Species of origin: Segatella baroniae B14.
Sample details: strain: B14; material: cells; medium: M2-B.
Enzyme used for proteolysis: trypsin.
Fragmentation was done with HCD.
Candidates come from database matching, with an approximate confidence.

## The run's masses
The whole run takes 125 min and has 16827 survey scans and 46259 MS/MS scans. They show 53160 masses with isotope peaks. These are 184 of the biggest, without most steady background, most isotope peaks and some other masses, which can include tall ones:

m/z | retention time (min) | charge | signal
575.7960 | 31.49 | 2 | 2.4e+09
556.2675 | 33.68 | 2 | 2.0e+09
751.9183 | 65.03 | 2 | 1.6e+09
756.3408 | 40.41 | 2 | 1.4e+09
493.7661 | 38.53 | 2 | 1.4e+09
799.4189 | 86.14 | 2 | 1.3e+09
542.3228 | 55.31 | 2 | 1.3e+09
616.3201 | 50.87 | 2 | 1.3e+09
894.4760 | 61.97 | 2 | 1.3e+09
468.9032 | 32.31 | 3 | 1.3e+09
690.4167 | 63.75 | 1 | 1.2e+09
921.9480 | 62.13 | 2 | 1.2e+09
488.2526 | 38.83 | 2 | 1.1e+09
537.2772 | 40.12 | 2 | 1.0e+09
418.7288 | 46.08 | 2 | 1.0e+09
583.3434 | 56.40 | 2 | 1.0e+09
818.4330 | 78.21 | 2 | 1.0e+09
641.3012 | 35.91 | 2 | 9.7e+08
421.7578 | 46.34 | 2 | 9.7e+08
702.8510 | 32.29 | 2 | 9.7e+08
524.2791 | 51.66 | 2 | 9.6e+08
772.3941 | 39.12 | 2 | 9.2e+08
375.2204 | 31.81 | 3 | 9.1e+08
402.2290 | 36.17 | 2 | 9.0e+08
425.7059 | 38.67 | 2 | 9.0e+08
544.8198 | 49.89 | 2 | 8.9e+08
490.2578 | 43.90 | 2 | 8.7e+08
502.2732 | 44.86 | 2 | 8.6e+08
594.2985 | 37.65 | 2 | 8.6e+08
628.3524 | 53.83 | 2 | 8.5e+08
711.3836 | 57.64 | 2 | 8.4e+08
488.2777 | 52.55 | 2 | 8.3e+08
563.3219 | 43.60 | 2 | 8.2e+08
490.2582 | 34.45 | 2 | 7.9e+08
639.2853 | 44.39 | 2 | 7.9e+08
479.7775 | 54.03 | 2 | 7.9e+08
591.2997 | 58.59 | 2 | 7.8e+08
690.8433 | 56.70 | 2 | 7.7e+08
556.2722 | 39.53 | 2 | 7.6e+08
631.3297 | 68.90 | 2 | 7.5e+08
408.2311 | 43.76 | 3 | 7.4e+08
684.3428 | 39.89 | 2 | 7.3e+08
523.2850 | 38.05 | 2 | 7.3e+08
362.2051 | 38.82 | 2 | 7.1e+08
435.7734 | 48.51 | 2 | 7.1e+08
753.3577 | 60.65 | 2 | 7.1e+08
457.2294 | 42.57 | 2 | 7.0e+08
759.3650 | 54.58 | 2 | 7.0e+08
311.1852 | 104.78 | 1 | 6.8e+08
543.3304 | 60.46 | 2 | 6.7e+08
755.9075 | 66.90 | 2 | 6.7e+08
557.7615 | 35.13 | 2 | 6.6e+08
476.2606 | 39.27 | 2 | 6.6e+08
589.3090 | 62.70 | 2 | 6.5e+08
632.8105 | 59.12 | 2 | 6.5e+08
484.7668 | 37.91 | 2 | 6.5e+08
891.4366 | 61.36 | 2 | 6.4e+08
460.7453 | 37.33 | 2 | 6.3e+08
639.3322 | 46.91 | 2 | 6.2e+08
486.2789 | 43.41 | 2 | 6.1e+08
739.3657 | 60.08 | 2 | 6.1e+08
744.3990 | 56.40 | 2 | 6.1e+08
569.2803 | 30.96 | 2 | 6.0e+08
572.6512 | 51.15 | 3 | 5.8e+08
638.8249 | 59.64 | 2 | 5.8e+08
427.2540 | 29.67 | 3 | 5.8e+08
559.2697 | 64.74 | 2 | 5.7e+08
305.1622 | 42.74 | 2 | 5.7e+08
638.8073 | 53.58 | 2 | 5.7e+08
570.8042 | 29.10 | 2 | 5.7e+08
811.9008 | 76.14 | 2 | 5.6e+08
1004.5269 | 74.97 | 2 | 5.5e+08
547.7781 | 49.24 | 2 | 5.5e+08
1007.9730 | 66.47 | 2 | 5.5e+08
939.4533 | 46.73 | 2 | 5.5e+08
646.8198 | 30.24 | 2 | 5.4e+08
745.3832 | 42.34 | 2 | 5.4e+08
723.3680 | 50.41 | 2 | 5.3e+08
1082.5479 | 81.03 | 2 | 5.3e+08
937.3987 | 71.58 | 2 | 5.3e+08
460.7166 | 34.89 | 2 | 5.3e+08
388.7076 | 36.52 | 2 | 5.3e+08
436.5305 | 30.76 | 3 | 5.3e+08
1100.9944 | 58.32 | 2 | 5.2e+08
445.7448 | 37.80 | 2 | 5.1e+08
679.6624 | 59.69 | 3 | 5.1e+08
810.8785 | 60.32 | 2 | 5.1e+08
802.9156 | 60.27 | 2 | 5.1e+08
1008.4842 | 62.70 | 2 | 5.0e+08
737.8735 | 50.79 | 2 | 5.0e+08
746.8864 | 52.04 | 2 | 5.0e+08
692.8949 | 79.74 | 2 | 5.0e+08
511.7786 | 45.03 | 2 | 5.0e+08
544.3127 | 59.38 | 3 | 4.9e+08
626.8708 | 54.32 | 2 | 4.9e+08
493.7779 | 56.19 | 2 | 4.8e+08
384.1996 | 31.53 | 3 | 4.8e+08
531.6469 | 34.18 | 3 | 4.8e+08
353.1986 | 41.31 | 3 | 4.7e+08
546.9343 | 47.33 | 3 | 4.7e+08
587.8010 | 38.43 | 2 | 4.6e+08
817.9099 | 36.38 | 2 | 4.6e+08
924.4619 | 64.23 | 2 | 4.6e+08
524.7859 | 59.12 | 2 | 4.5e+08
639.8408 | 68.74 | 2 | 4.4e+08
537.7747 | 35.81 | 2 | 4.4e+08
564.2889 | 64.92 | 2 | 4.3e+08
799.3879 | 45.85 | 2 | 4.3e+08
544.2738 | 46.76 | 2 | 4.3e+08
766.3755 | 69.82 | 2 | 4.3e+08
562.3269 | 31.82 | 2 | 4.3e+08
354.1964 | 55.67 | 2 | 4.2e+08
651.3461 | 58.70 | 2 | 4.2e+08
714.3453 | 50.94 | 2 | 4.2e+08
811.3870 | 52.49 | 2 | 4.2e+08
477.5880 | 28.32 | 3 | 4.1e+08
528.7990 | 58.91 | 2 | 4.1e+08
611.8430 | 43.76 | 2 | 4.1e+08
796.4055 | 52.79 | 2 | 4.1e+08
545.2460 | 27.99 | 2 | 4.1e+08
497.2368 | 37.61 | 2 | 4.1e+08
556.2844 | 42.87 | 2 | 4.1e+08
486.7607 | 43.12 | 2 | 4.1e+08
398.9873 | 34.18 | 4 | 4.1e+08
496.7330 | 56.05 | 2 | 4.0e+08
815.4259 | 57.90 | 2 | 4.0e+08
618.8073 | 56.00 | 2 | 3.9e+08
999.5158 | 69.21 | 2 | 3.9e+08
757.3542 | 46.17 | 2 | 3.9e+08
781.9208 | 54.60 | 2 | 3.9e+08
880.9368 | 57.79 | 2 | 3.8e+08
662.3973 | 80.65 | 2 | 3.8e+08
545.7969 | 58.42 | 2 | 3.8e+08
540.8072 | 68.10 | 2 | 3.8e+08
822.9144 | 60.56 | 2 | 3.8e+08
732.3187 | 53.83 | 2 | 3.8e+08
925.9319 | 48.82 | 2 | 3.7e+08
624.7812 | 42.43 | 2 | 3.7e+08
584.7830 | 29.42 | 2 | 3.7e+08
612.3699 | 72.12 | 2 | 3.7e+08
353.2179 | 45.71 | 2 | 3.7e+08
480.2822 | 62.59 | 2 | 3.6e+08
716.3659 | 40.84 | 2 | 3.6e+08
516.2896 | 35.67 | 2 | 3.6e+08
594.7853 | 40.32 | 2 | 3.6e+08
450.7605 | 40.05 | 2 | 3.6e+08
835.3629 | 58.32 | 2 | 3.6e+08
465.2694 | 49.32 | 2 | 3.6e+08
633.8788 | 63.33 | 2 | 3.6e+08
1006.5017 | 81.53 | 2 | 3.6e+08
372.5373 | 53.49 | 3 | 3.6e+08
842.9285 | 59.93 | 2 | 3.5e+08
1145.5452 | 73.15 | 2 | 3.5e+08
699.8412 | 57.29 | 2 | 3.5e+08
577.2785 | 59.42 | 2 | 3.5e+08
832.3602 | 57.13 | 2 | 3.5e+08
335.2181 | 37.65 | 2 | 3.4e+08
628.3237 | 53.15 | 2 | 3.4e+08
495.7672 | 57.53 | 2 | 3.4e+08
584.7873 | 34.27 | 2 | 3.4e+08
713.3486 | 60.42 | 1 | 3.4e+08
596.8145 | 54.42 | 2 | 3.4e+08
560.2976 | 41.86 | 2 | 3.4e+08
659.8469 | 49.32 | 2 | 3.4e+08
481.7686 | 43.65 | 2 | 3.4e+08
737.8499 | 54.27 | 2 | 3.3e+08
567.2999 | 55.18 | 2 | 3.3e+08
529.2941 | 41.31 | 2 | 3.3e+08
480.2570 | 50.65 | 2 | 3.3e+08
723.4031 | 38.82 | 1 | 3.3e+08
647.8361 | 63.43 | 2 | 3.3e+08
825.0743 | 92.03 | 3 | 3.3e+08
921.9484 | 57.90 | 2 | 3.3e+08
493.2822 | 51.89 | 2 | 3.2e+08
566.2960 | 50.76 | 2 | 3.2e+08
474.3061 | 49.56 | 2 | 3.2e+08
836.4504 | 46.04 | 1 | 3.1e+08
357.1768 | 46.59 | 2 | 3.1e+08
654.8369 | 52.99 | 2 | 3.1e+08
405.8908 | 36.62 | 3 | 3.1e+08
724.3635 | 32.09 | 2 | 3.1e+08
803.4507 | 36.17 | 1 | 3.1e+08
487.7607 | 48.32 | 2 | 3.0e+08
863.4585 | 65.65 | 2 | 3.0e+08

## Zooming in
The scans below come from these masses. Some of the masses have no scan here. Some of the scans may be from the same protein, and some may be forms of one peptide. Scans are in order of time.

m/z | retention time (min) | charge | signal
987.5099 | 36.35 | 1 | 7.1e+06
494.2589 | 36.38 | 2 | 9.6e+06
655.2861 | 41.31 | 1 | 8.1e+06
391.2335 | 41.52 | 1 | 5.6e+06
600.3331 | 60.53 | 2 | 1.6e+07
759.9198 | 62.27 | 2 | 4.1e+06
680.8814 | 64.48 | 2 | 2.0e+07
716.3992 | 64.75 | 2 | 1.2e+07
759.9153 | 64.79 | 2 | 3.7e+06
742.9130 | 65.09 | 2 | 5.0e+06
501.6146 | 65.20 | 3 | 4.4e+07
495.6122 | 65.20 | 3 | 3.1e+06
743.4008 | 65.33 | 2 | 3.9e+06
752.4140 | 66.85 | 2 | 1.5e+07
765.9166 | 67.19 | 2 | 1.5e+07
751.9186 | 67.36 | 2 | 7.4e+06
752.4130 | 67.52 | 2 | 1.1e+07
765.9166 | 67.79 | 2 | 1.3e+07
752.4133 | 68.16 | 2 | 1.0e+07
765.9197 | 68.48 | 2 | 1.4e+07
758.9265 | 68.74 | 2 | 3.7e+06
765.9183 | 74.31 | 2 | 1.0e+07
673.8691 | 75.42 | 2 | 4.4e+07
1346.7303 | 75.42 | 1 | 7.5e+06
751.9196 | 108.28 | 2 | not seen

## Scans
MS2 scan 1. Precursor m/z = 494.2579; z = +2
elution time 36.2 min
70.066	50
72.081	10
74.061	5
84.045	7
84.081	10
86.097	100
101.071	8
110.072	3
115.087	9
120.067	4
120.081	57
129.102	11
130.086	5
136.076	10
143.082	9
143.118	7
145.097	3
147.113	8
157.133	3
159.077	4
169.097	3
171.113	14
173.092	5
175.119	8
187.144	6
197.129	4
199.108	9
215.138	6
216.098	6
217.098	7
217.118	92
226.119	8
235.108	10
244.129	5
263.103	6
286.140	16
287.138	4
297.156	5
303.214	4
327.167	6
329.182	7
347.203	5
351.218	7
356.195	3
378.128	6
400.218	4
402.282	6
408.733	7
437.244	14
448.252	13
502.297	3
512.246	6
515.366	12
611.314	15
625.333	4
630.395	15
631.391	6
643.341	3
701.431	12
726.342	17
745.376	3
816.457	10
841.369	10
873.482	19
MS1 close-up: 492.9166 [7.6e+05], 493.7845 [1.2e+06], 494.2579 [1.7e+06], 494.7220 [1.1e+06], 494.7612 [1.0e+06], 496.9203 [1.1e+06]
Top candidate: AATATNLQPT
Assignment confidence: 99%
Lower-ranked matches: none
From: Putative immunoreactive 43 kDa antigen PG32 (PBR_2501, D8DZE1, Segatella baroniae)
Peaks accounted for: 70.066 = imm(P), 74.061 = imm(T), 84.045 = imm(Q-NH3), 86.097 = imm(L/I), 101.071 = imm(Q), 115.087 = a(2), 120.067 = y(1), 143.082 = b(2), 145.097 = int(AT-CO), 173.092 = int(AT), 199.108 = y(2)-H2O, 216.098 = int(TN), 217.118 = y(2), 226.119 = b(3)-H2O, 244.129 = b(3), 297.156 = b(4)-H2O, 327.167 = y(3)-H2O, 329.182 = int(TNL), 356.195 = int(NLQ), 400.218 = int(ATNL), 512.246 = b(6)-H2O, 625.333 = b(7)-H2O, 643.341 = b(7)

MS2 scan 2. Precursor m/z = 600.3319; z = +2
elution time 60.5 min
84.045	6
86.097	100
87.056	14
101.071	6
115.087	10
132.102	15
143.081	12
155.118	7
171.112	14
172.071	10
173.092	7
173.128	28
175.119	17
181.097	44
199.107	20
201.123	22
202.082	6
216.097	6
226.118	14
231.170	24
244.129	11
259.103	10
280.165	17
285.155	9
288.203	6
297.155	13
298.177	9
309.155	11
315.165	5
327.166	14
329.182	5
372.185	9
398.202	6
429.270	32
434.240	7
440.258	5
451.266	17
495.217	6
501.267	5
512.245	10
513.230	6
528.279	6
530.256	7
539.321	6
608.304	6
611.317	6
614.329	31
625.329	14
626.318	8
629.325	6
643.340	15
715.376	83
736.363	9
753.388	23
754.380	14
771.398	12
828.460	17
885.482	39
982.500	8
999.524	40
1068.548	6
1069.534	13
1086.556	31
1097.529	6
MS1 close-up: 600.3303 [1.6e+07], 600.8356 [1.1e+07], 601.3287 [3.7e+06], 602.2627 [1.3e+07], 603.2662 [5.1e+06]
Relative to scan 1, the neutral mass is about 212.15 Da heavier. The peaks in common include that scan's b(2), b(3) and b(7). Moved by the same mass: that scan's y(2) to 429.270 (y(4) here).
Top candidate: AATATNLQPTVL
Assignment confidence: 99%
Lower-ranked matches: none
From: Putative immunoreactive 43 kDa antigen PG32 (PBR_2501, D8DZE1, Segatella baroniae)
Peaks accounted for: 84.045 = imm(Q-NH3), 86.097 = imm(L/I), 87.056 = imm(N), 101.071 = imm(Q), 115.087 = a(2), 132.102 = y(1), 143.081 = b(2), 226.118 = b(3)-H2O, 231.170 = y(2), 244.129 = b(3), 280.165 = int(PTV-H2O), 297.155 = b(4)-H2O, 298.177 = int(PTV), 309.155 = int(QPT-H2O), 315.165 = b(4), 327.166 = int(QPT), 329.182 = int(TNL), 398.202 = b(5)-H2O, 429.270 = y(4), 512.245 = b(6)-H2O, 513.230 = b(6)-NH3, 530.256 = b(6), 539.321 = y(5)-H2O, 625.329 = b(7)-H2O, 626.318 = b(7)-NH3, 643.340 = b(7), 753.388 = b(8)-H2O, 771.398 = b(8)

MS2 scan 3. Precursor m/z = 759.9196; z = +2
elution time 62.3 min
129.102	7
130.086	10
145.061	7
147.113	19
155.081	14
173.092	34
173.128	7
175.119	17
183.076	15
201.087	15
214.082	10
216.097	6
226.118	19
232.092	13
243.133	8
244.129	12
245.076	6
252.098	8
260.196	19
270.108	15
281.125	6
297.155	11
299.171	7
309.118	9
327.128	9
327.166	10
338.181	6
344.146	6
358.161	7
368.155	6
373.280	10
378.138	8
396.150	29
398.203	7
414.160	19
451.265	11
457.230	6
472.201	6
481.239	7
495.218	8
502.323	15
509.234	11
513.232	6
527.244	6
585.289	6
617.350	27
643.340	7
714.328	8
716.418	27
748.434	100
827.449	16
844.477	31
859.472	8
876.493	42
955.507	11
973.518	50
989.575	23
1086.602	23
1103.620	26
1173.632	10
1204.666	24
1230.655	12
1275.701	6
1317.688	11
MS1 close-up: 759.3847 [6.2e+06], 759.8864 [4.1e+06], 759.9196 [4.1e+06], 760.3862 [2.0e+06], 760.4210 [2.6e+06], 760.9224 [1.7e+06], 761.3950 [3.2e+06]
Top candidate: unknown

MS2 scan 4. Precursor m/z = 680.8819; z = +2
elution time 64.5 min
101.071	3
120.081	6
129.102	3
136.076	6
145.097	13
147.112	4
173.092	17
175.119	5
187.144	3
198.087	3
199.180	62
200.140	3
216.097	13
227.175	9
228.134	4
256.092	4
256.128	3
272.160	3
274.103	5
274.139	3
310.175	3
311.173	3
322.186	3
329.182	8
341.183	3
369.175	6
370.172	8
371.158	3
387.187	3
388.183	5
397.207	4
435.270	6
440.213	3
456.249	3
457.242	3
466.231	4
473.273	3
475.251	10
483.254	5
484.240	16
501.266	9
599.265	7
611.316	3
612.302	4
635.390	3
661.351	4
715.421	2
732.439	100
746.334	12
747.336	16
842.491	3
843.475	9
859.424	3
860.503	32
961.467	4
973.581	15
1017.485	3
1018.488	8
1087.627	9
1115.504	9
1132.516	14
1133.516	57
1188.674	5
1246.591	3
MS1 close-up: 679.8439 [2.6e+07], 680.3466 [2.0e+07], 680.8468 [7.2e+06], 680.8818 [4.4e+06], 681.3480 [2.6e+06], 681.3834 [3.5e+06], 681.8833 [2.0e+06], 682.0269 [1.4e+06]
Top candidate: TATNLQPTVLFR
Assignment confidence: 99%
Lower-ranked matches: none
From: Putative immunoreactive 43 kDa antigen PG32 (PBR_2501, D8DZE1, Segatella baroniae)
Peaks accounted for: 101.071 = imm(Q), 120.081 = imm(F), 145.097 = a(2), 173.092 = b(2), 175.119 = y(1), 198.087 = int(TN-H2O), 200.140 = int(NL-CO), 216.097 = int(TN), 228.134 = int(NL), 256.128 = b(3)-H2O, 274.139 = b(3), 311.173 = int(TNL-H2O), 322.186 = y(2), 329.182 = int(TNL), 370.172 = b(4)-H2O, 371.158 = b(4)-NH3, 388.183 = b(4), 435.270 = y(3), 457.242 = int(TNLQ), 473.273 = a(5), 483.254 = b(5)-H2O, 484.240 = b(5)-NH3, 501.266 = b(5), 611.316 = b(6)-H2O, 612.302 = b(6)-NH3, 635.390 = y(5), 715.421 = y(6)-NH3, 732.439 = y(6), 842.491 = y(7)-H2O, 843.475 = y(7)-NH3, 860.503 = y(7), 973.581 = y(8), 1087.627 = y(9), 1188.674 = y(10)

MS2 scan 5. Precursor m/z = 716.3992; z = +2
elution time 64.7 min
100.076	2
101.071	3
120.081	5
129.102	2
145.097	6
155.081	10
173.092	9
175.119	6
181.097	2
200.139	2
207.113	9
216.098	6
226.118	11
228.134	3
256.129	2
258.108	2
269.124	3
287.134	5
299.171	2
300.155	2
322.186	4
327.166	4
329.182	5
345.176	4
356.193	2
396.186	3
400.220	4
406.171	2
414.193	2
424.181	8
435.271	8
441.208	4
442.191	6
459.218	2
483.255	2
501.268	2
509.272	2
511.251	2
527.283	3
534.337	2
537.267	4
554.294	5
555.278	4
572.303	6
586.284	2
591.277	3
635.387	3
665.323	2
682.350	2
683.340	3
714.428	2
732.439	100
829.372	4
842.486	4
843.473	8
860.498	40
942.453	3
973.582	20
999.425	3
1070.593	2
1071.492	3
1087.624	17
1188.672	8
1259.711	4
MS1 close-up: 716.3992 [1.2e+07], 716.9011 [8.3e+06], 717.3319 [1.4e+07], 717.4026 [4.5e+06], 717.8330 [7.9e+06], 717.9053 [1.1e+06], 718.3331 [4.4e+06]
Compared with scan 4, the neutral mass is about 71.03 Da heavier. The peaks in common include scan 4's y(2), y(3), y(5), y(6), y(7), y(8), y(9) and y(10). Shifted by that mass: that scan's b(3) to 345.176 (b(4) here), b(4) to 459.218 (b(5) here), b(5) to 572.303 (b(6) here).
Top candidate: ATATNLQPTVLFR
Assignment confidence: 99%
Lower-ranked matches: none
From: Putative immunoreactive 43 kDa antigen PG32 (PBR_2501, D8DZE1, Segatella baroniae)
Peaks accounted for: 101.071 = imm(Q), 120.081 = imm(F), 145.097 = a(2), 155.081 = b(2)-H2O, 173.092 = b(2), 175.119 = y(1), 200.139 = int(NL-CO), 216.098 = int(TN), 226.118 = b(3)-H2O, 228.134 = int(NL), 269.124 = int(ATN-H2O), 287.134 = int(ATN), 322.186 = y(2), 327.166 = b(4)-H2O, 329.182 = int(TNL), 345.176 = b(4), 356.193 = int(NLQ), 400.220 = int(ATNL), 435.271 = y(3), 441.208 = b(5)-H2O, 442.191 = b(5)-NH3, 459.218 = b(5), 534.337 = y(4), 554.294 = b(6)-H2O, 555.278 = b(6)-NH3, 572.303 = b(6), 635.387 = y(5), 682.350 = b(7)-H2O, 683.340 = b(7)-NH3, 714.428 = y(6)-H2O, 732.439 = y(6), 842.486 = y(7)-H2O, 843.473 = y(7)-NH3, 860.498 = y(7), 973.582 = y(8), 1070.593 = y(9)-NH3, 1087.624 = y(9), 1188.672 = y(10), 1259.711 = y(11)

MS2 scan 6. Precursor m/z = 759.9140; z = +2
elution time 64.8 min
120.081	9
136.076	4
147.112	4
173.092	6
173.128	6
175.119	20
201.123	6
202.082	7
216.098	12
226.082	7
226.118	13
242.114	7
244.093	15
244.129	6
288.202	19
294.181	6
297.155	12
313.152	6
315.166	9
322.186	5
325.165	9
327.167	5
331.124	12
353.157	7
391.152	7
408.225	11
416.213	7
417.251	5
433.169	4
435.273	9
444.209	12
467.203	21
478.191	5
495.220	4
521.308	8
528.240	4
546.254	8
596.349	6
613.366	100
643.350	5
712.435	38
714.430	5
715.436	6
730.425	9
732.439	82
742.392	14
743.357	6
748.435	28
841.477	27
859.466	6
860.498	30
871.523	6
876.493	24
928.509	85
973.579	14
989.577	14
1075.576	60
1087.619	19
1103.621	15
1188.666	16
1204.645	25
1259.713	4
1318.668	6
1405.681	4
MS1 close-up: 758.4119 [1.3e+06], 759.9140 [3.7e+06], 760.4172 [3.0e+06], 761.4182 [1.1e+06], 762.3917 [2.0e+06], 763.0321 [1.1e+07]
Against scan 5, this peptide measures about 87.03 Da heavier. Shared peaks include scan 5's y(1), y(2) and y(3).
Top candidate: AATATNLQP(ox)TVLFR
Assignment confidence: 55%
Lower-ranked matches: something unlisted, 45%
From: Putative immunoreactive 43 kDa antigen PG32 (PBR_2501, D8DZE1, Segatella baroniae), if the peptide is right
Peaks accounted for: 120.081 = imm(F), 175.119 = y(1), 226.118 = b(3)-H2O, 244.129 = b(3), 297.155 = b(4)-H2O, 315.166 = b(4), 322.186 = y(2), 416.213 = b(5), 435.273 = y(3), 730.425 = y(6)-H2O, 748.435 = y(6), 859.466 = y(7)-NH3, 876.493 = y(7), 989.577 = y(8), 1103.621 = y(9)

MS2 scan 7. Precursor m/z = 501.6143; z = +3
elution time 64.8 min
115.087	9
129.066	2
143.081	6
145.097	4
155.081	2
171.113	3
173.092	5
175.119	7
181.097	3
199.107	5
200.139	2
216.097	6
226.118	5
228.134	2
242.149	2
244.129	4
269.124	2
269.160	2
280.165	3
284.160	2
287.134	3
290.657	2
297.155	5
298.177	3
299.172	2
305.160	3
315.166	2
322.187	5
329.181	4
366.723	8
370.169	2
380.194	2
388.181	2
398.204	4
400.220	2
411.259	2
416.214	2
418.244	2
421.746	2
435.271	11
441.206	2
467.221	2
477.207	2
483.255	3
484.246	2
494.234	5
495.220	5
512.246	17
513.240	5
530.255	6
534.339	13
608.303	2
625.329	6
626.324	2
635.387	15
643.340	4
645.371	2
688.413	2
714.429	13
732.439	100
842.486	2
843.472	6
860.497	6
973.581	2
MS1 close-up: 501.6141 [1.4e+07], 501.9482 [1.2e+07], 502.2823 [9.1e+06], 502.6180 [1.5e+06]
Relative to scan 5, the neutral mass is about 71.04 Da heavier. Recurring here: that scan's y(1), y(2), y(3), y(4), y(5), y(6), y(7) and y(8). Shifted by that mass: scan 5's b(2) to 244.129 (b(3) here), b(4) to 416.214 (b(5) here), b(5) to 530.255 (b(6) here), b(6) to 643.340 (b(7) here).
Top candidate: AATATNLQPTVLFR
Assignment confidence: 99%
Lower-ranked matches: none
From: Putative immunoreactive 43 kDa antigen PG32 (PBR_2501, D8DZE1, Segatella baroniae)
Peaks accounted for: 115.087 = a(2), 143.081 = b(2), 145.097 = int(AT-CO), 155.081 = int(AT-H2O), 171.113 = int(PT-CO), 173.092 = int(AT), 175.119 = y(1), 181.097 = int(PT-H2O), 199.107 = int(PT), 200.139 = int(NL-CO), 216.097 = int(TN), 226.118 = b(3)-H2O, 228.134 = int(NL), 242.149 = int(LQ), 244.129 = b(3), 269.124 = int(ATN-H2O), 280.165 = int(PTV-H2O), 287.134 = int(ATN), 297.155 = b(4)-H2O, 298.177 = int(PTV), 305.160 = y(2)-NH3, 315.166 = b(4), 322.187 = y(2), 329.181 = int(TNL), 366.723 = y(6)++, 388.181 = int(TATN), 398.204 = b(5)-H2O, 400.220 = int(ATNL), 411.259 = int(PTVL), 416.214 = b(5), 418.244 = y(3)-NH3, 421.746 = y(7)-H2O++, 435.271 = y(3), 512.246 = b(6)-H2O, 530.255 = b(6), 534.339 = y(4), 625.329 = b(7)-H2O, 635.387 = y(5), 643.340 = b(7), 714.429 = y(6)-H2O, 732.439 = y(6), 842.486 = y(7)-H2O, 843.472 = y(7)-NH3, 860.497 = y(7), 973.581 = y(8)

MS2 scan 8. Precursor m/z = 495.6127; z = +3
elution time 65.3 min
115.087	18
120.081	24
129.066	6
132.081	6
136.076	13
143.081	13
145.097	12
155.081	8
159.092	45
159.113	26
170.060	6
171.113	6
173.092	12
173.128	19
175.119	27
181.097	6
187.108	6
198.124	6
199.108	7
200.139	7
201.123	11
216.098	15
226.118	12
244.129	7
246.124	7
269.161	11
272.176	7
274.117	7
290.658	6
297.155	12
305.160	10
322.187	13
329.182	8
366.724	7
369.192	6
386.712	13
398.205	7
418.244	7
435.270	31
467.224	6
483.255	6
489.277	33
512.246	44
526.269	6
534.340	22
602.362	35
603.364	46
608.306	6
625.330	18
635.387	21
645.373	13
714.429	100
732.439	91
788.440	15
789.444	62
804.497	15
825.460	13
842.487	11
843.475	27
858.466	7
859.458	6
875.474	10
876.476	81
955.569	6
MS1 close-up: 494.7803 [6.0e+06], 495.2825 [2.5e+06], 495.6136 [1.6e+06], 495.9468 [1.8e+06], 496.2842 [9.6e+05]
Compared with scan 7, this peptide measures about 18.00 Da lighter. Recurring here: scan 7's b(3), y(1), y(2), y(3), y(4), y(5), y(6) and y(6)++. Shifted by that mass: scan 7's b(5) to 398.205, b(6) to 512.246, b(7) to 625.330.
Top candidate: AATAT(-h2o)NLQPTVLFR
Assignment confidence: 75%
Lower-ranked matches: something unlisted, 25%
From: Putative immunoreactive 43 kDa antigen PG32 (PBR_2501, D8DZE1, Segatella baroniae), if the peptide is right
Peaks accounted for: 115.087 = a(2), 120.081 = imm(F), 143.081 = b(2), 145.097 = int(AT-CO), 155.081 = int(AT(-h2o)), 171.113 = int(PT-CO), 173.092 = int(AT), 173.128 = int(TV-CO), 175.119 = y(1), 181.097 = int(PT-H2O), 199.108 = int(PT), 201.123 = int(TV), 226.118 = b(3)-H2O, 244.129 = b(3), 297.155 = b(4)-H2O, 305.160 = y(2)-NH3, 322.187 = y(2), 366.724 = y(6)++, 398.205 = b(5), 418.244 = y(3)-NH3, 435.270 = y(3), 512.246 = b(6), 534.340 = y(4), 608.306 = b(7)-NH3, 625.330 = b(7), 635.387 = y(5), 714.429 = y(6)-H2O, 732.439 = y(6), 842.487 = y(7)-H2O, 843.475 = y(7)-NH3, 955.569 = y(8)-H2O

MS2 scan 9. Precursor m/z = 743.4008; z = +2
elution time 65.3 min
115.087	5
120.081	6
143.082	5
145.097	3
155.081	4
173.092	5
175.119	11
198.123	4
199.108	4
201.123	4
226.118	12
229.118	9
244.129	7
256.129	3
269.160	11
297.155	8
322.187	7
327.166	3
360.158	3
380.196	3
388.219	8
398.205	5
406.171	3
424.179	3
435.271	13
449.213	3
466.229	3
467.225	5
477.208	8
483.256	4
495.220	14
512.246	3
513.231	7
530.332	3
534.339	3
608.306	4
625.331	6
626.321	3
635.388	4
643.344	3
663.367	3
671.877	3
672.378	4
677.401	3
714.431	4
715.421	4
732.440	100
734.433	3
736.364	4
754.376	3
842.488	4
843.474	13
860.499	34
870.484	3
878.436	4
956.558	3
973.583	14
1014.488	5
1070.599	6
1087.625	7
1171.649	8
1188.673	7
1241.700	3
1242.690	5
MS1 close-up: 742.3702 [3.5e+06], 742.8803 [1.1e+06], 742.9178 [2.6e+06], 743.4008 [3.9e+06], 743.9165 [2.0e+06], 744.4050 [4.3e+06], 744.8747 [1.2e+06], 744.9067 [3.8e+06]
Top candidate: none found

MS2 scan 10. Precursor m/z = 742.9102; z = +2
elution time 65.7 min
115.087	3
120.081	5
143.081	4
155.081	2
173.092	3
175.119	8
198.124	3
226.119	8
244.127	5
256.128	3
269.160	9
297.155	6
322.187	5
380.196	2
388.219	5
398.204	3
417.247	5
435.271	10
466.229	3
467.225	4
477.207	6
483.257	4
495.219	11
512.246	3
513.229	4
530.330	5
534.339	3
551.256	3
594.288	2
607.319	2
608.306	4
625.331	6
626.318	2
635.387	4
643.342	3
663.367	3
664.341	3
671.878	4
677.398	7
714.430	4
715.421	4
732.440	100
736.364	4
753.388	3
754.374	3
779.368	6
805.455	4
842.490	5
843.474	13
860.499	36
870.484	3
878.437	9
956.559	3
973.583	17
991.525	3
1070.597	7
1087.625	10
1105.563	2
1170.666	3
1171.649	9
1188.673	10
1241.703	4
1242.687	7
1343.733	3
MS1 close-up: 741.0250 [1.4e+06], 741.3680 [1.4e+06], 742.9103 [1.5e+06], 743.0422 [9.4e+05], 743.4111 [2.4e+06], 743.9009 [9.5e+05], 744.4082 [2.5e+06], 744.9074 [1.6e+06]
Relative to scan 7, the neutral mass is about 18.02 Da lighter. Shared peaks include that scan's y(1), y(2), y(3), y(4), y(5), y(6), y(7) and y(8). Shifted by that mass: scan 7's b(3) to 226.119, b(4) to 297.155, b(5) to 398.204, b(6) to 512.246, b(7) to 625.331.
Top candidate: AAT(-h2o)ATNLQPTVLFR
Assignment confidence: 55%
Lower-ranked matches: AATAT(-h2o)NLQPTVLFR, 5%; something unlisted, 40%
The fragments leave the site open.
From: Putative immunoreactive 43 kDa antigen PG32 (PBR_2501, D8DZE1, Segatella baroniae), if the peptide is right
Peaks accounted for (first sequence): 115.087 = a(2), 120.081 = imm(F), 143.081 = b(2), 155.081 = int(AT(-h2o)), 173.092 = int(AT), 175.119 = y(1), 198.124 = a(3), 226.119 = b(3), 256.128 = int(T(-h2o)AT), 269.160 = a(4), 297.155 = b(4), 322.187 = y(2), 380.196 = b(5)-H2O, 398.204 = b(5), 435.271 = y(3), 495.219 = b(6)-NH3, 512.246 = b(6), 534.339 = y(4), 607.319 = b(7)-H2O, 608.306 = b(7)-NH3, 625.331 = b(7), 635.387 = y(5), 663.367 = y(12)-NH3++, 671.878 = y(12)++, 714.430 = y(6)-H2O, 732.440 = y(6), 736.364 = b(8)-NH3, 753.388 = b(8), 842.490 = y(7)-H2O, 843.474 = y(7)-NH3, 860.499 = y(7), 956.559 = y(8)-NH3, 973.583 = y(8), 1070.597 = y(9)-NH3, 1087.625 = y(9), 1170.666 = y(10)-H2O, 1171.649 = y(10)-NH3, 1188.673 = y(10), 1241.703 = y(11)-H2O, 1242.687 = y(11)-NH3

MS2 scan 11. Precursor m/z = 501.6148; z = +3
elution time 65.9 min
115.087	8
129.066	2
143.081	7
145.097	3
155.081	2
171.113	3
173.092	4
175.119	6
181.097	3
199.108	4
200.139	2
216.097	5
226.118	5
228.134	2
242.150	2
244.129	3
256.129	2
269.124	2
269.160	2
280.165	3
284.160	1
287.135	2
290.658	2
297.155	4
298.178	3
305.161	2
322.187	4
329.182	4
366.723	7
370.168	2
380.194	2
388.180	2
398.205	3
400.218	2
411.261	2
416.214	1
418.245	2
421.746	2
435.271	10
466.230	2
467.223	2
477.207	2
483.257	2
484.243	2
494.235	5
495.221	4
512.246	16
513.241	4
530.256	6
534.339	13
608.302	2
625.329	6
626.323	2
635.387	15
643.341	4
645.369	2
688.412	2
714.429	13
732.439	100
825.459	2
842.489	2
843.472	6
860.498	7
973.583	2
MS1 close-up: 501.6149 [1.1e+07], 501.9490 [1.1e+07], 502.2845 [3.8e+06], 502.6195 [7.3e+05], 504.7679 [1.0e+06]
The same precursor as scan 7. Shared peaks include that scan's y(2), y(3), y(4), y(5), y(6), y(6)++, y(7) and y(8).
Top candidate: AATATNLQPTVLFR
Assignment confidence: 99%
Lower-ranked matches: none
From: Putative immunoreactive 43 kDa antigen PG32 (PBR_2501, D8DZE1, Segatella baroniae)
Peaks accounted for: 115.087 = a(2), 143.081 = b(2), 145.097 = int(AT-CO), 155.081 = int(AT-H2O), 171.113 = int(PT-CO), 173.092 = int(AT), 175.119 = y(1), 181.097 = int(PT-H2O), 199.108 = int(PT), 200.139 = int(NL-CO), 216.097 = int(TN), 226.118 = b(3)-H2O, 228.134 = int(NL), 242.150 = int(LQ), 244.129 = b(3), 269.124 = int(ATN-H2O), 280.165 = int(PTV-H2O), 287.135 = int(ATN), 297.155 = b(4)-H2O, 298.178 = int(PTV), 305.161 = y(2)-NH3, 322.187 = y(2), 329.182 = int(TNL), 366.723 = y(6)++, 388.180 = int(TATN), 398.205 = b(5)-H2O, 400.218 = int(ATNL), 411.261 = int(PTVL), 416.214 = b(5), 418.245 = y(3)-NH3, 421.746 = y(7)-H2O++, 435.271 = y(3), 512.246 = b(6)-H2O, 530.256 = b(6), 534.339 = y(4), 625.329 = b(7)-H2O, 635.387 = y(5), 643.341 = b(7), 714.429 = y(6)-H2O, 732.439 = y(6), 842.489 = y(7)-H2O, 843.472 = y(7)-NH3, 860.498 = y(7), 973.583 = y(8)

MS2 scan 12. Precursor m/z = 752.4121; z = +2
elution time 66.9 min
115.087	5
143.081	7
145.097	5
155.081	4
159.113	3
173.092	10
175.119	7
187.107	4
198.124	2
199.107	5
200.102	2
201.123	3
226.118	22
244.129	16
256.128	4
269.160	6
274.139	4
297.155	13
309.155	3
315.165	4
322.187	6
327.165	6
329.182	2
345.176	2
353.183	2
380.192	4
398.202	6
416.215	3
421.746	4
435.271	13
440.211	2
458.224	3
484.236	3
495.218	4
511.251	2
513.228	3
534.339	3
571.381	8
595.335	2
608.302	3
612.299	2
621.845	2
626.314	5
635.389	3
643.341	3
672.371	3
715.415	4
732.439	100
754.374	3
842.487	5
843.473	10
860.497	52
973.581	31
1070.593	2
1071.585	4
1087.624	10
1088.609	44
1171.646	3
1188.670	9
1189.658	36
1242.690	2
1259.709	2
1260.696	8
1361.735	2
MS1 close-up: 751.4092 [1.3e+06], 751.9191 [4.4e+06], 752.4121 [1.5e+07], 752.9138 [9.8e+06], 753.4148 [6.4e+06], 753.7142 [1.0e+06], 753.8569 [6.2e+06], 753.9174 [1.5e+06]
Relative to scan 11, the neutral mass is about 0.99 Da heavier. Shared peaks include that scan's y(1), y(2), y(3), y(4), y(5), y(6), y(7) and y(8).
Top candidate: AATATN(deam)LQPTVLFR
Assignment confidence: 99%
Lower-ranked matches: none
From: Putative immunoreactive 43 kDa antigen PG32 (PBR_2501, D8DZE1, Segatella baroniae)
Peaks accounted for: 115.087 = a(2), 143.081 = b(2), 145.097 = int(AT-CO), 155.081 = int(AT-H2O), 173.092 = int(AT), 175.119 = y(1), 199.107 = int(PT), 201.123 = int(TV), 226.118 = b(3)-H2O, 244.129 = b(3), 256.128 = int(TAT-H2O), 274.139 = int(TAT), 297.155 = b(4)-H2O, 309.155 = int(QPT-H2O), 315.165 = b(4), 322.187 = y(2), 327.165 = int(QPT), 345.176 = int(ATAT), 398.202 = b(5)-H2O, 416.215 = b(5), 421.746 = y(7)-H2O++, 435.271 = y(3), 458.224 = int(TN(deam)LQ), 513.228 = b(6)-H2O, 534.339 = y(4), 595.335 = y(10)++, 621.845 = y(11)-H2O++, 626.314 = b(7)-H2O, 635.389 = y(5), 672.371 = y(12)-H2O++, 715.415 = y(6)-NH3, 732.439 = y(6), 754.374 = b(8)-H2O, 842.487 = y(7)-H2O, 843.473 = y(7)-NH3, 860.497 = y(7), 973.581 = y(8), 1070.593 = y(9)-H2O, 1071.585 = y(9)-NH3, 1088.609 = y(9), 1171.646 = y(10)-H2O, 1189.658 = y(10), 1242.690 = y(11)-H2O, 1260.696 = y(11), 1361.735 = y(12)

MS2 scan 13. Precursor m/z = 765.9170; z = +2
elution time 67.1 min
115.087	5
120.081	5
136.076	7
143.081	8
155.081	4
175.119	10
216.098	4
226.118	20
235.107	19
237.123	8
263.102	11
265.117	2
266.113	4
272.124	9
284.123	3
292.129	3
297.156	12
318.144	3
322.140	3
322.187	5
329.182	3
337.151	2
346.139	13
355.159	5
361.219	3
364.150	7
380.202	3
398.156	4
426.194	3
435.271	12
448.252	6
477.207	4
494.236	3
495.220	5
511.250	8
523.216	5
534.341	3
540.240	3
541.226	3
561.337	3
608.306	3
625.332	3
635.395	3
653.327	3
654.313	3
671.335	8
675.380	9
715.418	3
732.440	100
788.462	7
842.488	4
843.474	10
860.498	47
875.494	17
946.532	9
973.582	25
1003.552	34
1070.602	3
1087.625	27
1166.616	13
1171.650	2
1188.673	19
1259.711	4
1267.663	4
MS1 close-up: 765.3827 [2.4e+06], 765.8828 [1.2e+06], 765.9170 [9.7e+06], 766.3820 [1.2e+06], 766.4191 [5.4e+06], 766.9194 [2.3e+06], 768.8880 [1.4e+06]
Against scan 11, this peptide measures about 28.00 Da heavier. Recurring here: scan 11's b(2), y(1), y(2), y(3), y(4), y(6), y(7) and y(8). Shifted by that mass: scan 11's b(3) to 272.124, b(7) to 671.335.
Top candidate: AAT(fo)ATNLQPTVLFR
Assignment confidence: 80%
Lower-ranked matches: (fo)-AATATNLQPTVLFR, 10%
The fragments leave the site open.
From: Putative immunoreactive 43 kDa antigen PG32 (PBR_2501, D8DZE1, Segatella baroniae)
Peaks accounted for (first sequence): 115.087 = a(2), 120.081 = imm(F), 143.081 = b(2), 175.119 = y(1), 216.098 = int(TN), 226.118 = int(QP), 272.124 = b(3), 322.187 = y(2), 329.182 = int(TNL), 426.194 = b(5)-H2O, 435.271 = y(3), 534.341 = y(4), 540.240 = b(6)-H2O, 541.226 = b(6)-NH3, 653.327 = b(7)-H2O, 654.313 = b(7)-NH3, 671.335 = b(7), 715.418 = y(6)-NH3, 732.440 = y(6), 842.488 = y(7)-H2O, 843.474 = y(7)-NH3, 860.498 = y(7), 973.582 = y(8), 1070.602 = y(9)-NH3, 1087.625 = y(9), 1171.650 = y(10)-NH3, 1188.673 = y(10), 1259.711 = y(11)

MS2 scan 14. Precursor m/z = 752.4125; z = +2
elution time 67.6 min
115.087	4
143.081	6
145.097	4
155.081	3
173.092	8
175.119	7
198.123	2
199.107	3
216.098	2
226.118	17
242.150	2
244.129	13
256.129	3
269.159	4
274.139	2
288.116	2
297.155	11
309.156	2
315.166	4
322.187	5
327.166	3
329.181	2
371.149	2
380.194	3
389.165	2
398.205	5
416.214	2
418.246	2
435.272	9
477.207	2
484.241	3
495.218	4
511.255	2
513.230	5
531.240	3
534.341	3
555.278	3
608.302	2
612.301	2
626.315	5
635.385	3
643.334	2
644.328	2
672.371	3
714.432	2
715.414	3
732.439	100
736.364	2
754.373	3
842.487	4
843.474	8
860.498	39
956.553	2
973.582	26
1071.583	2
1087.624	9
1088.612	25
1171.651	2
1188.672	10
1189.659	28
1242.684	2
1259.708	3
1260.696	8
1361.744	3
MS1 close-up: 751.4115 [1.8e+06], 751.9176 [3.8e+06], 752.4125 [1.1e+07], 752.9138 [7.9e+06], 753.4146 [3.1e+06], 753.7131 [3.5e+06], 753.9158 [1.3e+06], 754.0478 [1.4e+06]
The same precursor as scan 12. Recurring here: scan 12's y(5), y(6), y(7), y(8), y(9), y(10), y(11) and y(12).
Top candidate: AATATN(deam)LQPTVLFR
Assignment confidence: 99%
Lower-ranked matches: none
From: Putative immunoreactive 43 kDa antigen PG32 (PBR_2501, D8DZE1, Segatella baroniae)
Peaks accounted for: 115.087 = a(2), 143.081 = b(2), 145.097 = int(AT-CO), 155.081 = int(AT-H2O), 173.092 = int(AT), 175.119 = y(1), 199.107 = int(PT), 226.118 = b(3)-H2O, 242.150 = int(LQ), 244.129 = b(3), 256.129 = int(TAT-H2O), 274.139 = int(TAT), 288.116 = int(ATN(deam)), 297.155 = b(4)-H2O, 309.156 = int(QPT-H2O), 315.166 = b(4), 322.187 = y(2), 327.166 = int(QPT), 389.165 = int(TATN(deam)), 398.205 = b(5)-H2O, 416.214 = b(5), 418.246 = y(3)-NH3, 435.272 = y(3), 513.230 = b(6)-H2O, 531.240 = b(6), 534.341 = y(4), 626.315 = b(7)-H2O, 635.385 = y(5), 644.328 = b(7), 672.371 = y(12)-H2O++, 714.432 = y(6)-H2O, 715.414 = y(6)-NH3, 732.439 = y(6), 754.373 = b(8)-H2O, 842.487 = y(7)-H2O, 843.474 = y(7)-NH3, 860.498 = y(7), 956.553 = y(8)-NH3, 973.582 = y(8), 1071.583 = y(9)-NH3, 1088.612 = y(9), 1171.651 = y(10)-H2O, 1189.659 = y(10), 1242.684 = y(11)-H2O, 1260.696 = y(11), 1361.744 = y(12)

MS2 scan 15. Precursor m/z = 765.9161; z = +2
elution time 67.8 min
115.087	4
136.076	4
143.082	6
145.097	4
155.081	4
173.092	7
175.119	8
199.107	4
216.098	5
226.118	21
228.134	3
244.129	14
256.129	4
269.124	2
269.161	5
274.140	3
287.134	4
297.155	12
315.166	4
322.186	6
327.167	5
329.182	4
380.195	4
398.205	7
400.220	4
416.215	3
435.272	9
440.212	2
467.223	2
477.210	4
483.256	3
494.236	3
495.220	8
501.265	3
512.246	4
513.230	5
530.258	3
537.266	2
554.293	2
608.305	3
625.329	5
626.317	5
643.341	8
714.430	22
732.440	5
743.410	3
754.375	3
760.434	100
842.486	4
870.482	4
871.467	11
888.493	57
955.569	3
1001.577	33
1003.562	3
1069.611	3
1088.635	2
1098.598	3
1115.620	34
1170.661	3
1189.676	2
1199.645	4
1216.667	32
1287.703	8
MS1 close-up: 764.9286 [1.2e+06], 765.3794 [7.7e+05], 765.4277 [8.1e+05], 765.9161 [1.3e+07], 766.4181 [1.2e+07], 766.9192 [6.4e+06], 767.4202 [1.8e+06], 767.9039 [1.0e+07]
Compared with scan 11, the neutral mass is about 28.00 Da heavier. The peaks in common include scan 11's b(2), b(3), b(5), b(6), b(7), y(1), y(2) and y(3). Moved by the same mass: that scan's y(6) to 760.434, y(7) to 888.493, y(8) to 1001.577.
Top candidate: AATATNLQPT(fo)VLFR
Assignment confidence: 85%
Lower-ranked matches: something unlisted, 15%
From: Putative immunoreactive 43 kDa antigen PG32 (PBR_2501, D8DZE1, Segatella baroniae)
Peaks accounted for: 115.087 = a(2), 143.082 = b(2), 145.097 = int(AT-CO), 155.081 = int(AT-H2O), 173.092 = int(AT), 175.119 = y(1), 216.098 = int(TN), 226.118 = b(3)-H2O, 228.134 = int(NL), 244.129 = b(3), 256.129 = int(TAT-H2O), 269.124 = int(ATN-H2O), 274.140 = int(TAT), 287.134 = int(ATN), 297.155 = b(4)-H2O, 315.166 = b(4), 322.186 = y(2), 329.182 = int(TNL), 398.205 = b(5)-H2O, 400.220 = int(ATNL), 416.215 = b(5), 435.272 = y(3), 512.246 = b(6)-H2O, 513.230 = b(6)-NH3, 530.258 = b(6), 625.329 = b(7)-H2O, 626.317 = b(7)-NH3, 643.341 = b(7), 743.410 = y(6)-NH3, 754.375 = b(8)-NH3, 760.434 = y(6), 870.482 = y(7)-H2O, 871.467 = y(7)-NH3, 888.493 = y(7), 1001.577 = y(8), 1098.598 = y(9)-NH3, 1115.620 = y(9), 1199.645 = y(10)-NH3, 1216.667 = y(10), 1287.703 = y(11)

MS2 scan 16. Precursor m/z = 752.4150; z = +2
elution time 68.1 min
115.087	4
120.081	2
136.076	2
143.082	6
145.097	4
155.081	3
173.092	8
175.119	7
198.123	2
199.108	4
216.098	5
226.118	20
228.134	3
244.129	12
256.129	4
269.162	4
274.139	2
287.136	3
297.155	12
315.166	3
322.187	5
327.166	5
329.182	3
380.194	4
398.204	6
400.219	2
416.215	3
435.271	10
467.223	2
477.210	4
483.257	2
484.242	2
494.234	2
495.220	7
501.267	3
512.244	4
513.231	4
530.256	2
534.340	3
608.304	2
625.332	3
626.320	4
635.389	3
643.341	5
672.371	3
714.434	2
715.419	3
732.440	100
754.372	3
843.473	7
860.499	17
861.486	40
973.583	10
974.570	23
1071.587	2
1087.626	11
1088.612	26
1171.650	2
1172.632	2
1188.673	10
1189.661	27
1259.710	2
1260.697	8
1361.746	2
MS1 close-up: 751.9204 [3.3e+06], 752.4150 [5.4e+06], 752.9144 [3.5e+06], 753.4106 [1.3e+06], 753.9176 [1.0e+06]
The same precursor as scan 14. A modification may sit on another residue here, which would move the fragments between the two sites. The peaks in common include scan 14's y(3), y(4), y(5), y(6), y(9), y(10), y(11) and y(12).
Top candidate: AATATNLQ(deam)PTVLFR
Assignment confidence: 99%
Lower-ranked matches: none
From: Putative immunoreactive 43 kDa antigen PG32 (PBR_2501, D8DZE1, Segatella baroniae)
Peaks accounted for: 115.087 = a(2), 120.081 = imm(F), 143.082 = b(2), 145.097 = int(AT-CO), 155.081 = int(AT-H2O), 173.092 = int(AT), 175.119 = y(1), 199.108 = int(PT), 216.098 = int(TN), 226.118 = b(3)-H2O, 228.134 = int(NL), 244.129 = b(3), 256.129 = int(TAT-H2O), 274.139 = int(TAT), 287.136 = int(ATN), 297.155 = b(4)-H2O, 315.166 = b(4), 322.187 = y(2), 329.182 = int(TNL), 398.204 = b(5)-H2O, 400.219 = int(ATNL), 416.215 = b(5), 435.271 = y(3), 512.244 = b(6)-H2O, 513.231 = b(6)-NH3, 530.256 = b(6), 534.340 = y(4), 625.332 = b(7)-H2O, 626.320 = b(7)-NH3, 635.389 = y(5), 643.341 = b(7), 672.371 = y(12)-H2O++, 714.434 = y(6)-H2O, 715.419 = y(6)-NH3, 732.440 = y(6), 754.372 = b(8)-H2O, 843.473 = y(7)-H2O, 861.486 = y(7), 974.570 = y(8), 1071.587 = y(9)-NH3, 1088.612 = y(9), 1171.650 = y(10)-H2O, 1172.632 = y(10)-NH3, 1189.661 = y(10), 1260.697 = y(11), 1361.746 = y(12)

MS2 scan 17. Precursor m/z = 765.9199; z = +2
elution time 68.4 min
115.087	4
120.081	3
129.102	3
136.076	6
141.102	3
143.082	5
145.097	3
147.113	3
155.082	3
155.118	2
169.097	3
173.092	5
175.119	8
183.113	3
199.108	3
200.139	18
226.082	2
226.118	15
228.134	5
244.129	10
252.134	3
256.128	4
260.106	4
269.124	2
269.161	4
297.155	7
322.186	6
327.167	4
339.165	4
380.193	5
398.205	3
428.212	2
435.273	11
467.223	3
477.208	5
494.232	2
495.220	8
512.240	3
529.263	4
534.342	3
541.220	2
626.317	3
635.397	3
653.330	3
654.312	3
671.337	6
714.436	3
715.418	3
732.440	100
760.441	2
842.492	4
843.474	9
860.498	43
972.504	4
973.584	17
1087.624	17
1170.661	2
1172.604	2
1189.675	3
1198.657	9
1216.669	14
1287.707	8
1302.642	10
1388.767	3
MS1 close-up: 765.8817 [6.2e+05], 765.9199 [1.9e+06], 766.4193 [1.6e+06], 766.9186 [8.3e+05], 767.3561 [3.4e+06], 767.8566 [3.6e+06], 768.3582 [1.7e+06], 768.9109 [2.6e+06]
Same precursor as scan 15. A modification may sit on another residue here, which would move the fragments between the two sites. Recurring here: scan 15's b(2), b(3), y(1), y(2), y(3), y(10) and y(11).
Top candidate: AATAT(fo)NLQPTVLFR
Assignment confidence: 90%
Lower-ranked matches: none
From: Putative immunoreactive 43 kDa antigen PG32 (PBR_2501, D8DZE1, Segatella baroniae)
Peaks accounted for: 115.087 = a(2), 120.081 = imm(F), 143.082 = b(2), 145.097 = int(AT-CO), 155.082 = int(AT-H2O), 173.092 = int(AT), 175.119 = y(1), 199.108 = int(PT), 200.139 = int(NL-CO), 226.118 = b(3)-H2O, 228.134 = int(NL), 244.129 = b(3), 297.155 = b(4)-H2O, 322.186 = y(2), 327.167 = int(QPT), 428.212 = int(AT(fo)NL), 435.273 = y(3), 534.342 = y(4), 541.220 = b(6)-NH3, 653.330 = b(7)-H2O, 654.312 = b(7)-NH3, 671.337 = b(7), 714.436 = y(6)-H2O, 715.418 = y(6)-NH3, 732.440 = y(6), 842.492 = y(7)-H2O, 843.474 = y(7)-NH3, 860.498 = y(7), 973.584 = y(8), 1087.624 = y(9), 1198.657 = y(10)-H2O, 1216.669 = y(10), 1287.707 = y(11), 1388.767 = y(12)

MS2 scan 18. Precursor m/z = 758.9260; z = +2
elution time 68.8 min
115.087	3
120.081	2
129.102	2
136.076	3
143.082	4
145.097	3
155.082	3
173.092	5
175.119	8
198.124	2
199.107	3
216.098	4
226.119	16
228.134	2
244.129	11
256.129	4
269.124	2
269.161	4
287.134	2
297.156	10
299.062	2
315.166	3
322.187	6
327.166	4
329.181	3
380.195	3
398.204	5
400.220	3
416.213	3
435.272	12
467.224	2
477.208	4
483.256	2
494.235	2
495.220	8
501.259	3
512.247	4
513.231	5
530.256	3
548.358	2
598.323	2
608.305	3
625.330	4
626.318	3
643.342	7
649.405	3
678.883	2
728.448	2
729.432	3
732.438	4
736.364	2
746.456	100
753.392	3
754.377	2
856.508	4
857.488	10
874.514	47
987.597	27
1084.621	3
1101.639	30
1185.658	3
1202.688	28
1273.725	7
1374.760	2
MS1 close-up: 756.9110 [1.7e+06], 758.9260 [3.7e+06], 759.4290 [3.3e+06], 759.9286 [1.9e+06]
Top candidate: no confident match

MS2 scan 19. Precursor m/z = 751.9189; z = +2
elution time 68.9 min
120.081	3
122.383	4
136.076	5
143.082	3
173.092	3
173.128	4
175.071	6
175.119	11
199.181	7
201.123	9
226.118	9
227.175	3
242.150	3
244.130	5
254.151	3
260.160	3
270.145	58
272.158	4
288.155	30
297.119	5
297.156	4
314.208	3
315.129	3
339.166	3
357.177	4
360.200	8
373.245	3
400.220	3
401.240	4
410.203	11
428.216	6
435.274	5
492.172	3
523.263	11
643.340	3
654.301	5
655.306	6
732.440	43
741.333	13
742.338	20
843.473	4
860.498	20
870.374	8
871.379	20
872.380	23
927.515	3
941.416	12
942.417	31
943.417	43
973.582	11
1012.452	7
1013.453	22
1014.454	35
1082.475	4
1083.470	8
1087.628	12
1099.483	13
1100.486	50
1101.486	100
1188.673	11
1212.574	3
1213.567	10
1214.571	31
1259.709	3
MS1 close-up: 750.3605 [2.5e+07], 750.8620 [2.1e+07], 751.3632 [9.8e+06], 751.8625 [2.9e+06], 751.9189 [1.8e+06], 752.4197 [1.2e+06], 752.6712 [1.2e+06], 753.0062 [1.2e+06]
Same neutral mass as scan 11, in a different charge state, but 3 min later. Recurring here: scan 11's b(2), b(3), b(7), y(1), y(3), y(6), y(7) and y(8).
Top candidate: AATATNLQPTVLFR
Assignment confidence: 99%
Lower-ranked matches: none
From: Putative immunoreactive 43 kDa antigen PG32 (PBR_2501, D8DZE1, Segatella baroniae)
Peaks accounted for: 120.081 = imm(F), 143.082 = b(2), 175.119 = y(1), 226.118 = b(3)-H2O, 244.130 = b(3), 297.156 = b(4)-H2O, 435.274 = y(3), 643.340 = b(7), 732.440 = y(6), 843.473 = y(7)-NH3, 860.498 = y(7), 973.582 = y(8), 1087.628 = y(9), 1188.673 = y(10), 1259.709 = y(11)
Looks chimeric with: SSIISAAESMYANR [z=2] - 175.071 = b(2), 288.155 = b(3), 360.200 = y(3), 401.240 = b(4), 523.263 = y(4), 654.301 = y(5), 741.333 = y(6), 870.374 = y(7), 941.416 = y(8), 1012.452 = y(9), 1099.483 = y(10), 1212.574 = y(11)

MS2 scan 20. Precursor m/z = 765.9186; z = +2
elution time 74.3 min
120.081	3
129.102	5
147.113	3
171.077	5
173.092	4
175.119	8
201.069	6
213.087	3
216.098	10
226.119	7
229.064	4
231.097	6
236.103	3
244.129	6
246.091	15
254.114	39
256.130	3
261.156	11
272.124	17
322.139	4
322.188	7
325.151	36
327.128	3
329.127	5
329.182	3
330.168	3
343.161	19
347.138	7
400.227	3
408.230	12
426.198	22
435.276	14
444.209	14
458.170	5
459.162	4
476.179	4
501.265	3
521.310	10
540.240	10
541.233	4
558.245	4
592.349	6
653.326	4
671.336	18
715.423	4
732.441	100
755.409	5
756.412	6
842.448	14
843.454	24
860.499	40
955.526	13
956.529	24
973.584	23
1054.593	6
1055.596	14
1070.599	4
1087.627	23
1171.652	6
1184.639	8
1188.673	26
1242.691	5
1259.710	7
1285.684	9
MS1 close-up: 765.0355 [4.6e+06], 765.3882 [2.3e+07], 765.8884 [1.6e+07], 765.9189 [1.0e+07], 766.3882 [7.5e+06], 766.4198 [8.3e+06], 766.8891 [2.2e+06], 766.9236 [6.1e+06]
The same precursor as scan 17, but 6 min later. A modification may sit on another residue here, which would move the fragments between the two sites. Recurring here: that scan's b(7), y(1), y(2), y(3), y(6), y(7), y(8) and y(9).
Top candidate: (fo)-AATATNLQPTVLFR
Assignment confidence: 90%
Lower-ranked matches: none
From: Putative immunoreactive 43 kDa antigen PG32 (PBR_2501, D8DZE1, Segatella baroniae)
Peaks accounted for: 120.081 = imm(F), 171.077 = b(2), 173.092 = int(AT), 175.119 = y(1), 216.098 = int(TN), 226.119 = int(QP), 244.129 = a(3), 254.114 = b(3)-H2O, 272.124 = b(3), 322.188 = y(2), 325.151 = b(4)-H2O, 329.182 = int(TNL), 343.161 = b(4), 426.198 = b(5)-H2O, 435.276 = y(3), 444.209 = b(5), 540.240 = b(6)-H2O, 653.326 = b(7)-H2O, 671.336 = b(7), 732.441 = y(6), 860.499 = y(7), 973.584 = y(8), 1070.599 = y(9)-NH3, 1087.627 = y(9), 1171.652 = y(10)-NH3, 1188.673 = y(10), 1242.691 = y(11)-NH3, 1259.710 = y(11)

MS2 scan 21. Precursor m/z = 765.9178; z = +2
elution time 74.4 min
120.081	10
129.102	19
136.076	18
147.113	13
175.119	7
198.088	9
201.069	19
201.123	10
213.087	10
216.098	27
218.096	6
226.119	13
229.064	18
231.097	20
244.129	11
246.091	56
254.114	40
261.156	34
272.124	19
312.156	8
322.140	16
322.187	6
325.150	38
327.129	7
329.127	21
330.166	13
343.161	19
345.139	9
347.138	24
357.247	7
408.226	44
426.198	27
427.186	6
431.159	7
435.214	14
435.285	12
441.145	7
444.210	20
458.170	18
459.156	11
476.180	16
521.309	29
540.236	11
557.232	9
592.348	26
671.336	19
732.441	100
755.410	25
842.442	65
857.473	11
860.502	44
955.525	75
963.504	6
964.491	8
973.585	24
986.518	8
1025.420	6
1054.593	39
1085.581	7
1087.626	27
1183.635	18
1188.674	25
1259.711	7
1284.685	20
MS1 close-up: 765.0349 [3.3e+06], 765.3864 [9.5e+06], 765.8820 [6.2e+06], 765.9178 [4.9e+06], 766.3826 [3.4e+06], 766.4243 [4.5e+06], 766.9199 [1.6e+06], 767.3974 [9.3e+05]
Same precursor as scan 20 and at about the same time. Shared peaks include scan 20's y(1), y(2), y(6), y(7), y(8), y(9), y(10) and y(11).
Top candidate: (fo)-AATATNLQPTVLFR
Assignment confidence: 70%
Lower-ranked matches: AAT(fo)ATNLQPTVLFR, 20%
The fragments leave the site open.
From: Putative immunoreactive 43 kDa antigen PG32 (PBR_2501, D8DZE1, Segatella baroniae)
Peaks accounted for (first sequence): 120.081 = imm(F), 175.119 = y(1), 244.129 = a(3), 254.114 = b(3)-H2O, 272.124 = b(3), 322.187 = y(2), 325.150 = b(4)-H2O, 343.161 = b(4), 426.198 = b(5)-H2O, 444.210 = b(5), 540.236 = b(6)-H2O, 671.336 = b(7), 732.441 = y(6), 860.502 = y(7), 973.585 = y(8), 1087.626 = y(9), 1188.674 = y(10), 1259.711 = y(11)

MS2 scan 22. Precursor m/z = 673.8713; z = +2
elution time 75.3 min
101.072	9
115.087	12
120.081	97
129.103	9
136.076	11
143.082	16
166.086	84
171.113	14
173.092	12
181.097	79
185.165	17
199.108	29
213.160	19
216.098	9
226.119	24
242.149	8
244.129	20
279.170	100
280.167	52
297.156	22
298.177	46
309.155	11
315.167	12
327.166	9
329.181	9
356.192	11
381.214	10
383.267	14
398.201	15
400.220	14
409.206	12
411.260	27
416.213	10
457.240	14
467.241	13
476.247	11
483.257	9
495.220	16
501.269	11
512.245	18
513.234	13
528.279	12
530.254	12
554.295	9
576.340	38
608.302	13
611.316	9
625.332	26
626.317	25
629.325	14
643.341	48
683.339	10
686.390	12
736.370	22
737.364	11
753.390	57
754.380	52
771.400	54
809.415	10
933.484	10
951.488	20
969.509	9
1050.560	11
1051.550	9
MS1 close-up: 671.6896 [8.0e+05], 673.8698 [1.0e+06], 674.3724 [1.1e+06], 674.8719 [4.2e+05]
Relative to scan 2, this peptide measures about 147.08 Da heavier. Shared peaks include that scan's b(2), b(3), b(4), b(6), b(7) and b(8). Moved by the same mass: scan 2's y(4) to 576.340 (y(5) here).
Top candidate: AATATNLQPTVLF
Assignment confidence: 99%
Lower-ranked matches: none
From: Putative immunoreactive 43 kDa antigen PG32 (PBR_2501, D8DZE1, Segatella baroniae)
Peaks accounted for: 101.072 = imm(Q), 115.087 = a(2), 120.081 = imm(F), 143.082 = b(2), 166.086 = y(1), 171.113 = int(PT-CO), 173.092 = int(AT), 181.097 = int(PT-H2O), 185.165 = int(VL-CO), 199.108 = int(PT), 213.160 = int(VL), 216.098 = int(TN), 226.119 = b(3)-H2O, 242.149 = int(LQ), 244.129 = b(3), 279.170 = y(2), 280.167 = int(PTV-H2O), 297.156 = b(4)-H2O, 298.177 = int(PTV), 309.155 = int(QPT-H2O), 315.167 = b(4), 327.166 = int(QPT), 329.181 = int(TNL), 356.192 = int(NLQ), 398.201 = b(5)-H2O, 400.220 = int(ATNL), 411.260 = int(PTVL), 416.213 = b(5), 457.240 = int(TNLQ), 512.245 = b(6)-H2O, 513.234 = b(6)-NH3, 530.254 = b(6), 576.340 = y(5), 625.332 = b(7)-H2O, 626.317 = b(7)-NH3, 643.341 = b(7), 686.390 = y(6)-H2O, 753.390 = b(8)-H2O, 754.380 = b(8)-NH3, 771.400 = b(8), 951.488 = b(10)-H2O, 969.509 = b(10), 1050.560 = b(11)-H2O, 1051.550 = b(11)-NH3

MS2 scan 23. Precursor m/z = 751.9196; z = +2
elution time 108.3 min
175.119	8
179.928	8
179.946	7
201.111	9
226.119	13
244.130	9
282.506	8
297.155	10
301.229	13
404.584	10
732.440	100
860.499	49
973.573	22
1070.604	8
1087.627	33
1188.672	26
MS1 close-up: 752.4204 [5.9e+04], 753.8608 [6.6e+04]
Same precursor as scan 19, but 39 min later. Recurring here: scan 19's b(3), y(1), y(6), y(7), y(9) and y(10).
Top candidate: AATATNLQPTVLFR
Assignment confidence: 99%
Lower-ranked matches: none
From: Putative immunoreactive 43 kDa antigen PG32 (PBR_2501, D8DZE1, Segatella baroniae)
Peaks accounted for: 175.119 = y(1), 226.119 = b(3)-H2O, 244.130 = b(3), 297.155 = b(4)-H2O, 732.440 = y(6), 860.499 = y(7), 1070.604 = y(9)-NH3, 1087.627 = y(9), 1188.672 = y(10)

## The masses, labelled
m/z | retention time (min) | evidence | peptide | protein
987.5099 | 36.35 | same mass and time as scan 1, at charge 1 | AATATNLQPT | Putative immunoreactive 43 kDa antigen PG32 (D8DZE1)
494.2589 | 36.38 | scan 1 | AATATNLQPT | Putative immunoreactive 43 kDa antigen PG32 (D8DZE1)
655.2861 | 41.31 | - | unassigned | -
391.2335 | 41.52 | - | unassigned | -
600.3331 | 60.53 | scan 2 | AATATNLQPTVL | Putative immunoreactive 43 kDa antigen PG32 (D8DZE1)
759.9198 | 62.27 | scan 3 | unassigned | -
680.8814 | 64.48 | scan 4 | TATNLQPTVLFR | Putative immunoreactive 43 kDa antigen PG32 (D8DZE1)
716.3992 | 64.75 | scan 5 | ATATNLQPTVLFR | Putative immunoreactive 43 kDa antigen PG32 (D8DZE1)
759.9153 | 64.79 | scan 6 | AATATNLQP(ox)TVLFR (uncertain) | Putative immunoreactive 43 kDa antigen PG32 (D8DZE1), if the peptide is right
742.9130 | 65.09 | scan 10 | AAT(-h2o)ATNLQPTVLFR (uncertain) | Putative immunoreactive 43 kDa antigen PG32 (D8DZE1), if the peptide is right
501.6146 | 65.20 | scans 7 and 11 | AATATNLQPTVLFR | Putative immunoreactive 43 kDa antigen PG32 (D8DZE1)
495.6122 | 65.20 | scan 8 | AATAT(-h2o)NLQPTVLFR (uncertain) | Putative immunoreactive 43 kDa antigen PG32 (D8DZE1), if the peptide is right
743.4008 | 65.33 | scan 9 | unassigned | -
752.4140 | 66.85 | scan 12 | AATATN(deam)LQPTVLFR | Putative immunoreactive 43 kDa antigen PG32 (D8DZE1)
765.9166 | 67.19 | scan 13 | AAT(fo)ATNLQPTVLFR (site uncertain) | Putative immunoreactive 43 kDa antigen PG32 (D8DZE1)
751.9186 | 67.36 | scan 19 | AATATNLQPTVLFR | Putative immunoreactive 43 kDa antigen PG32 (D8DZE1)
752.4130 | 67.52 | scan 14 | AATATN(deam)LQPTVLFR | Putative immunoreactive 43 kDa antigen PG32 (D8DZE1)
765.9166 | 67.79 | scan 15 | AATATNLQPT(fo)VLFR | Putative immunoreactive 43 kDa antigen PG32 (D8DZE1)
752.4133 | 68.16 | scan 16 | AATATNLQ(deam)PTVLFR | Putative immunoreactive 43 kDa antigen PG32 (D8DZE1)
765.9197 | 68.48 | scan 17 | AATAT(fo)NLQPTVLFR | Putative immunoreactive 43 kDa antigen PG32 (D8DZE1)
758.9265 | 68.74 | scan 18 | unassigned | -
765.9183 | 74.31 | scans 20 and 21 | (fo)-AATATNLQPTVLFR | Putative immunoreactive 43 kDa antigen PG32 (D8DZE1)
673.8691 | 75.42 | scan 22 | AATATNLQPTVLF | Putative immunoreactive 43 kDa antigen PG32 (D8DZE1)
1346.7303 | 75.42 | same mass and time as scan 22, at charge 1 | AATATNLQPTVLF | Putative immunoreactive 43 kDa antigen PG32 (D8DZE1)
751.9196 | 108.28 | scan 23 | AATATNLQPTVLFR | Putative immunoreactive 43 kDa antigen PG32 (D8DZE1)

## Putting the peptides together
- Scans 1, 2, 4, 5, 7, 11, 12, 13, 14, 15, 16, 17, 19, 20, 21, 22 and 23: 6 peptides of Putative immunoreactive 43 kDa antigen PG32 (PBR_2501, D8DZE1, Segatella baroniae). These scans cover residues 266-279 of its 378 residues. Scans 6, 8 and 10 may belong here too.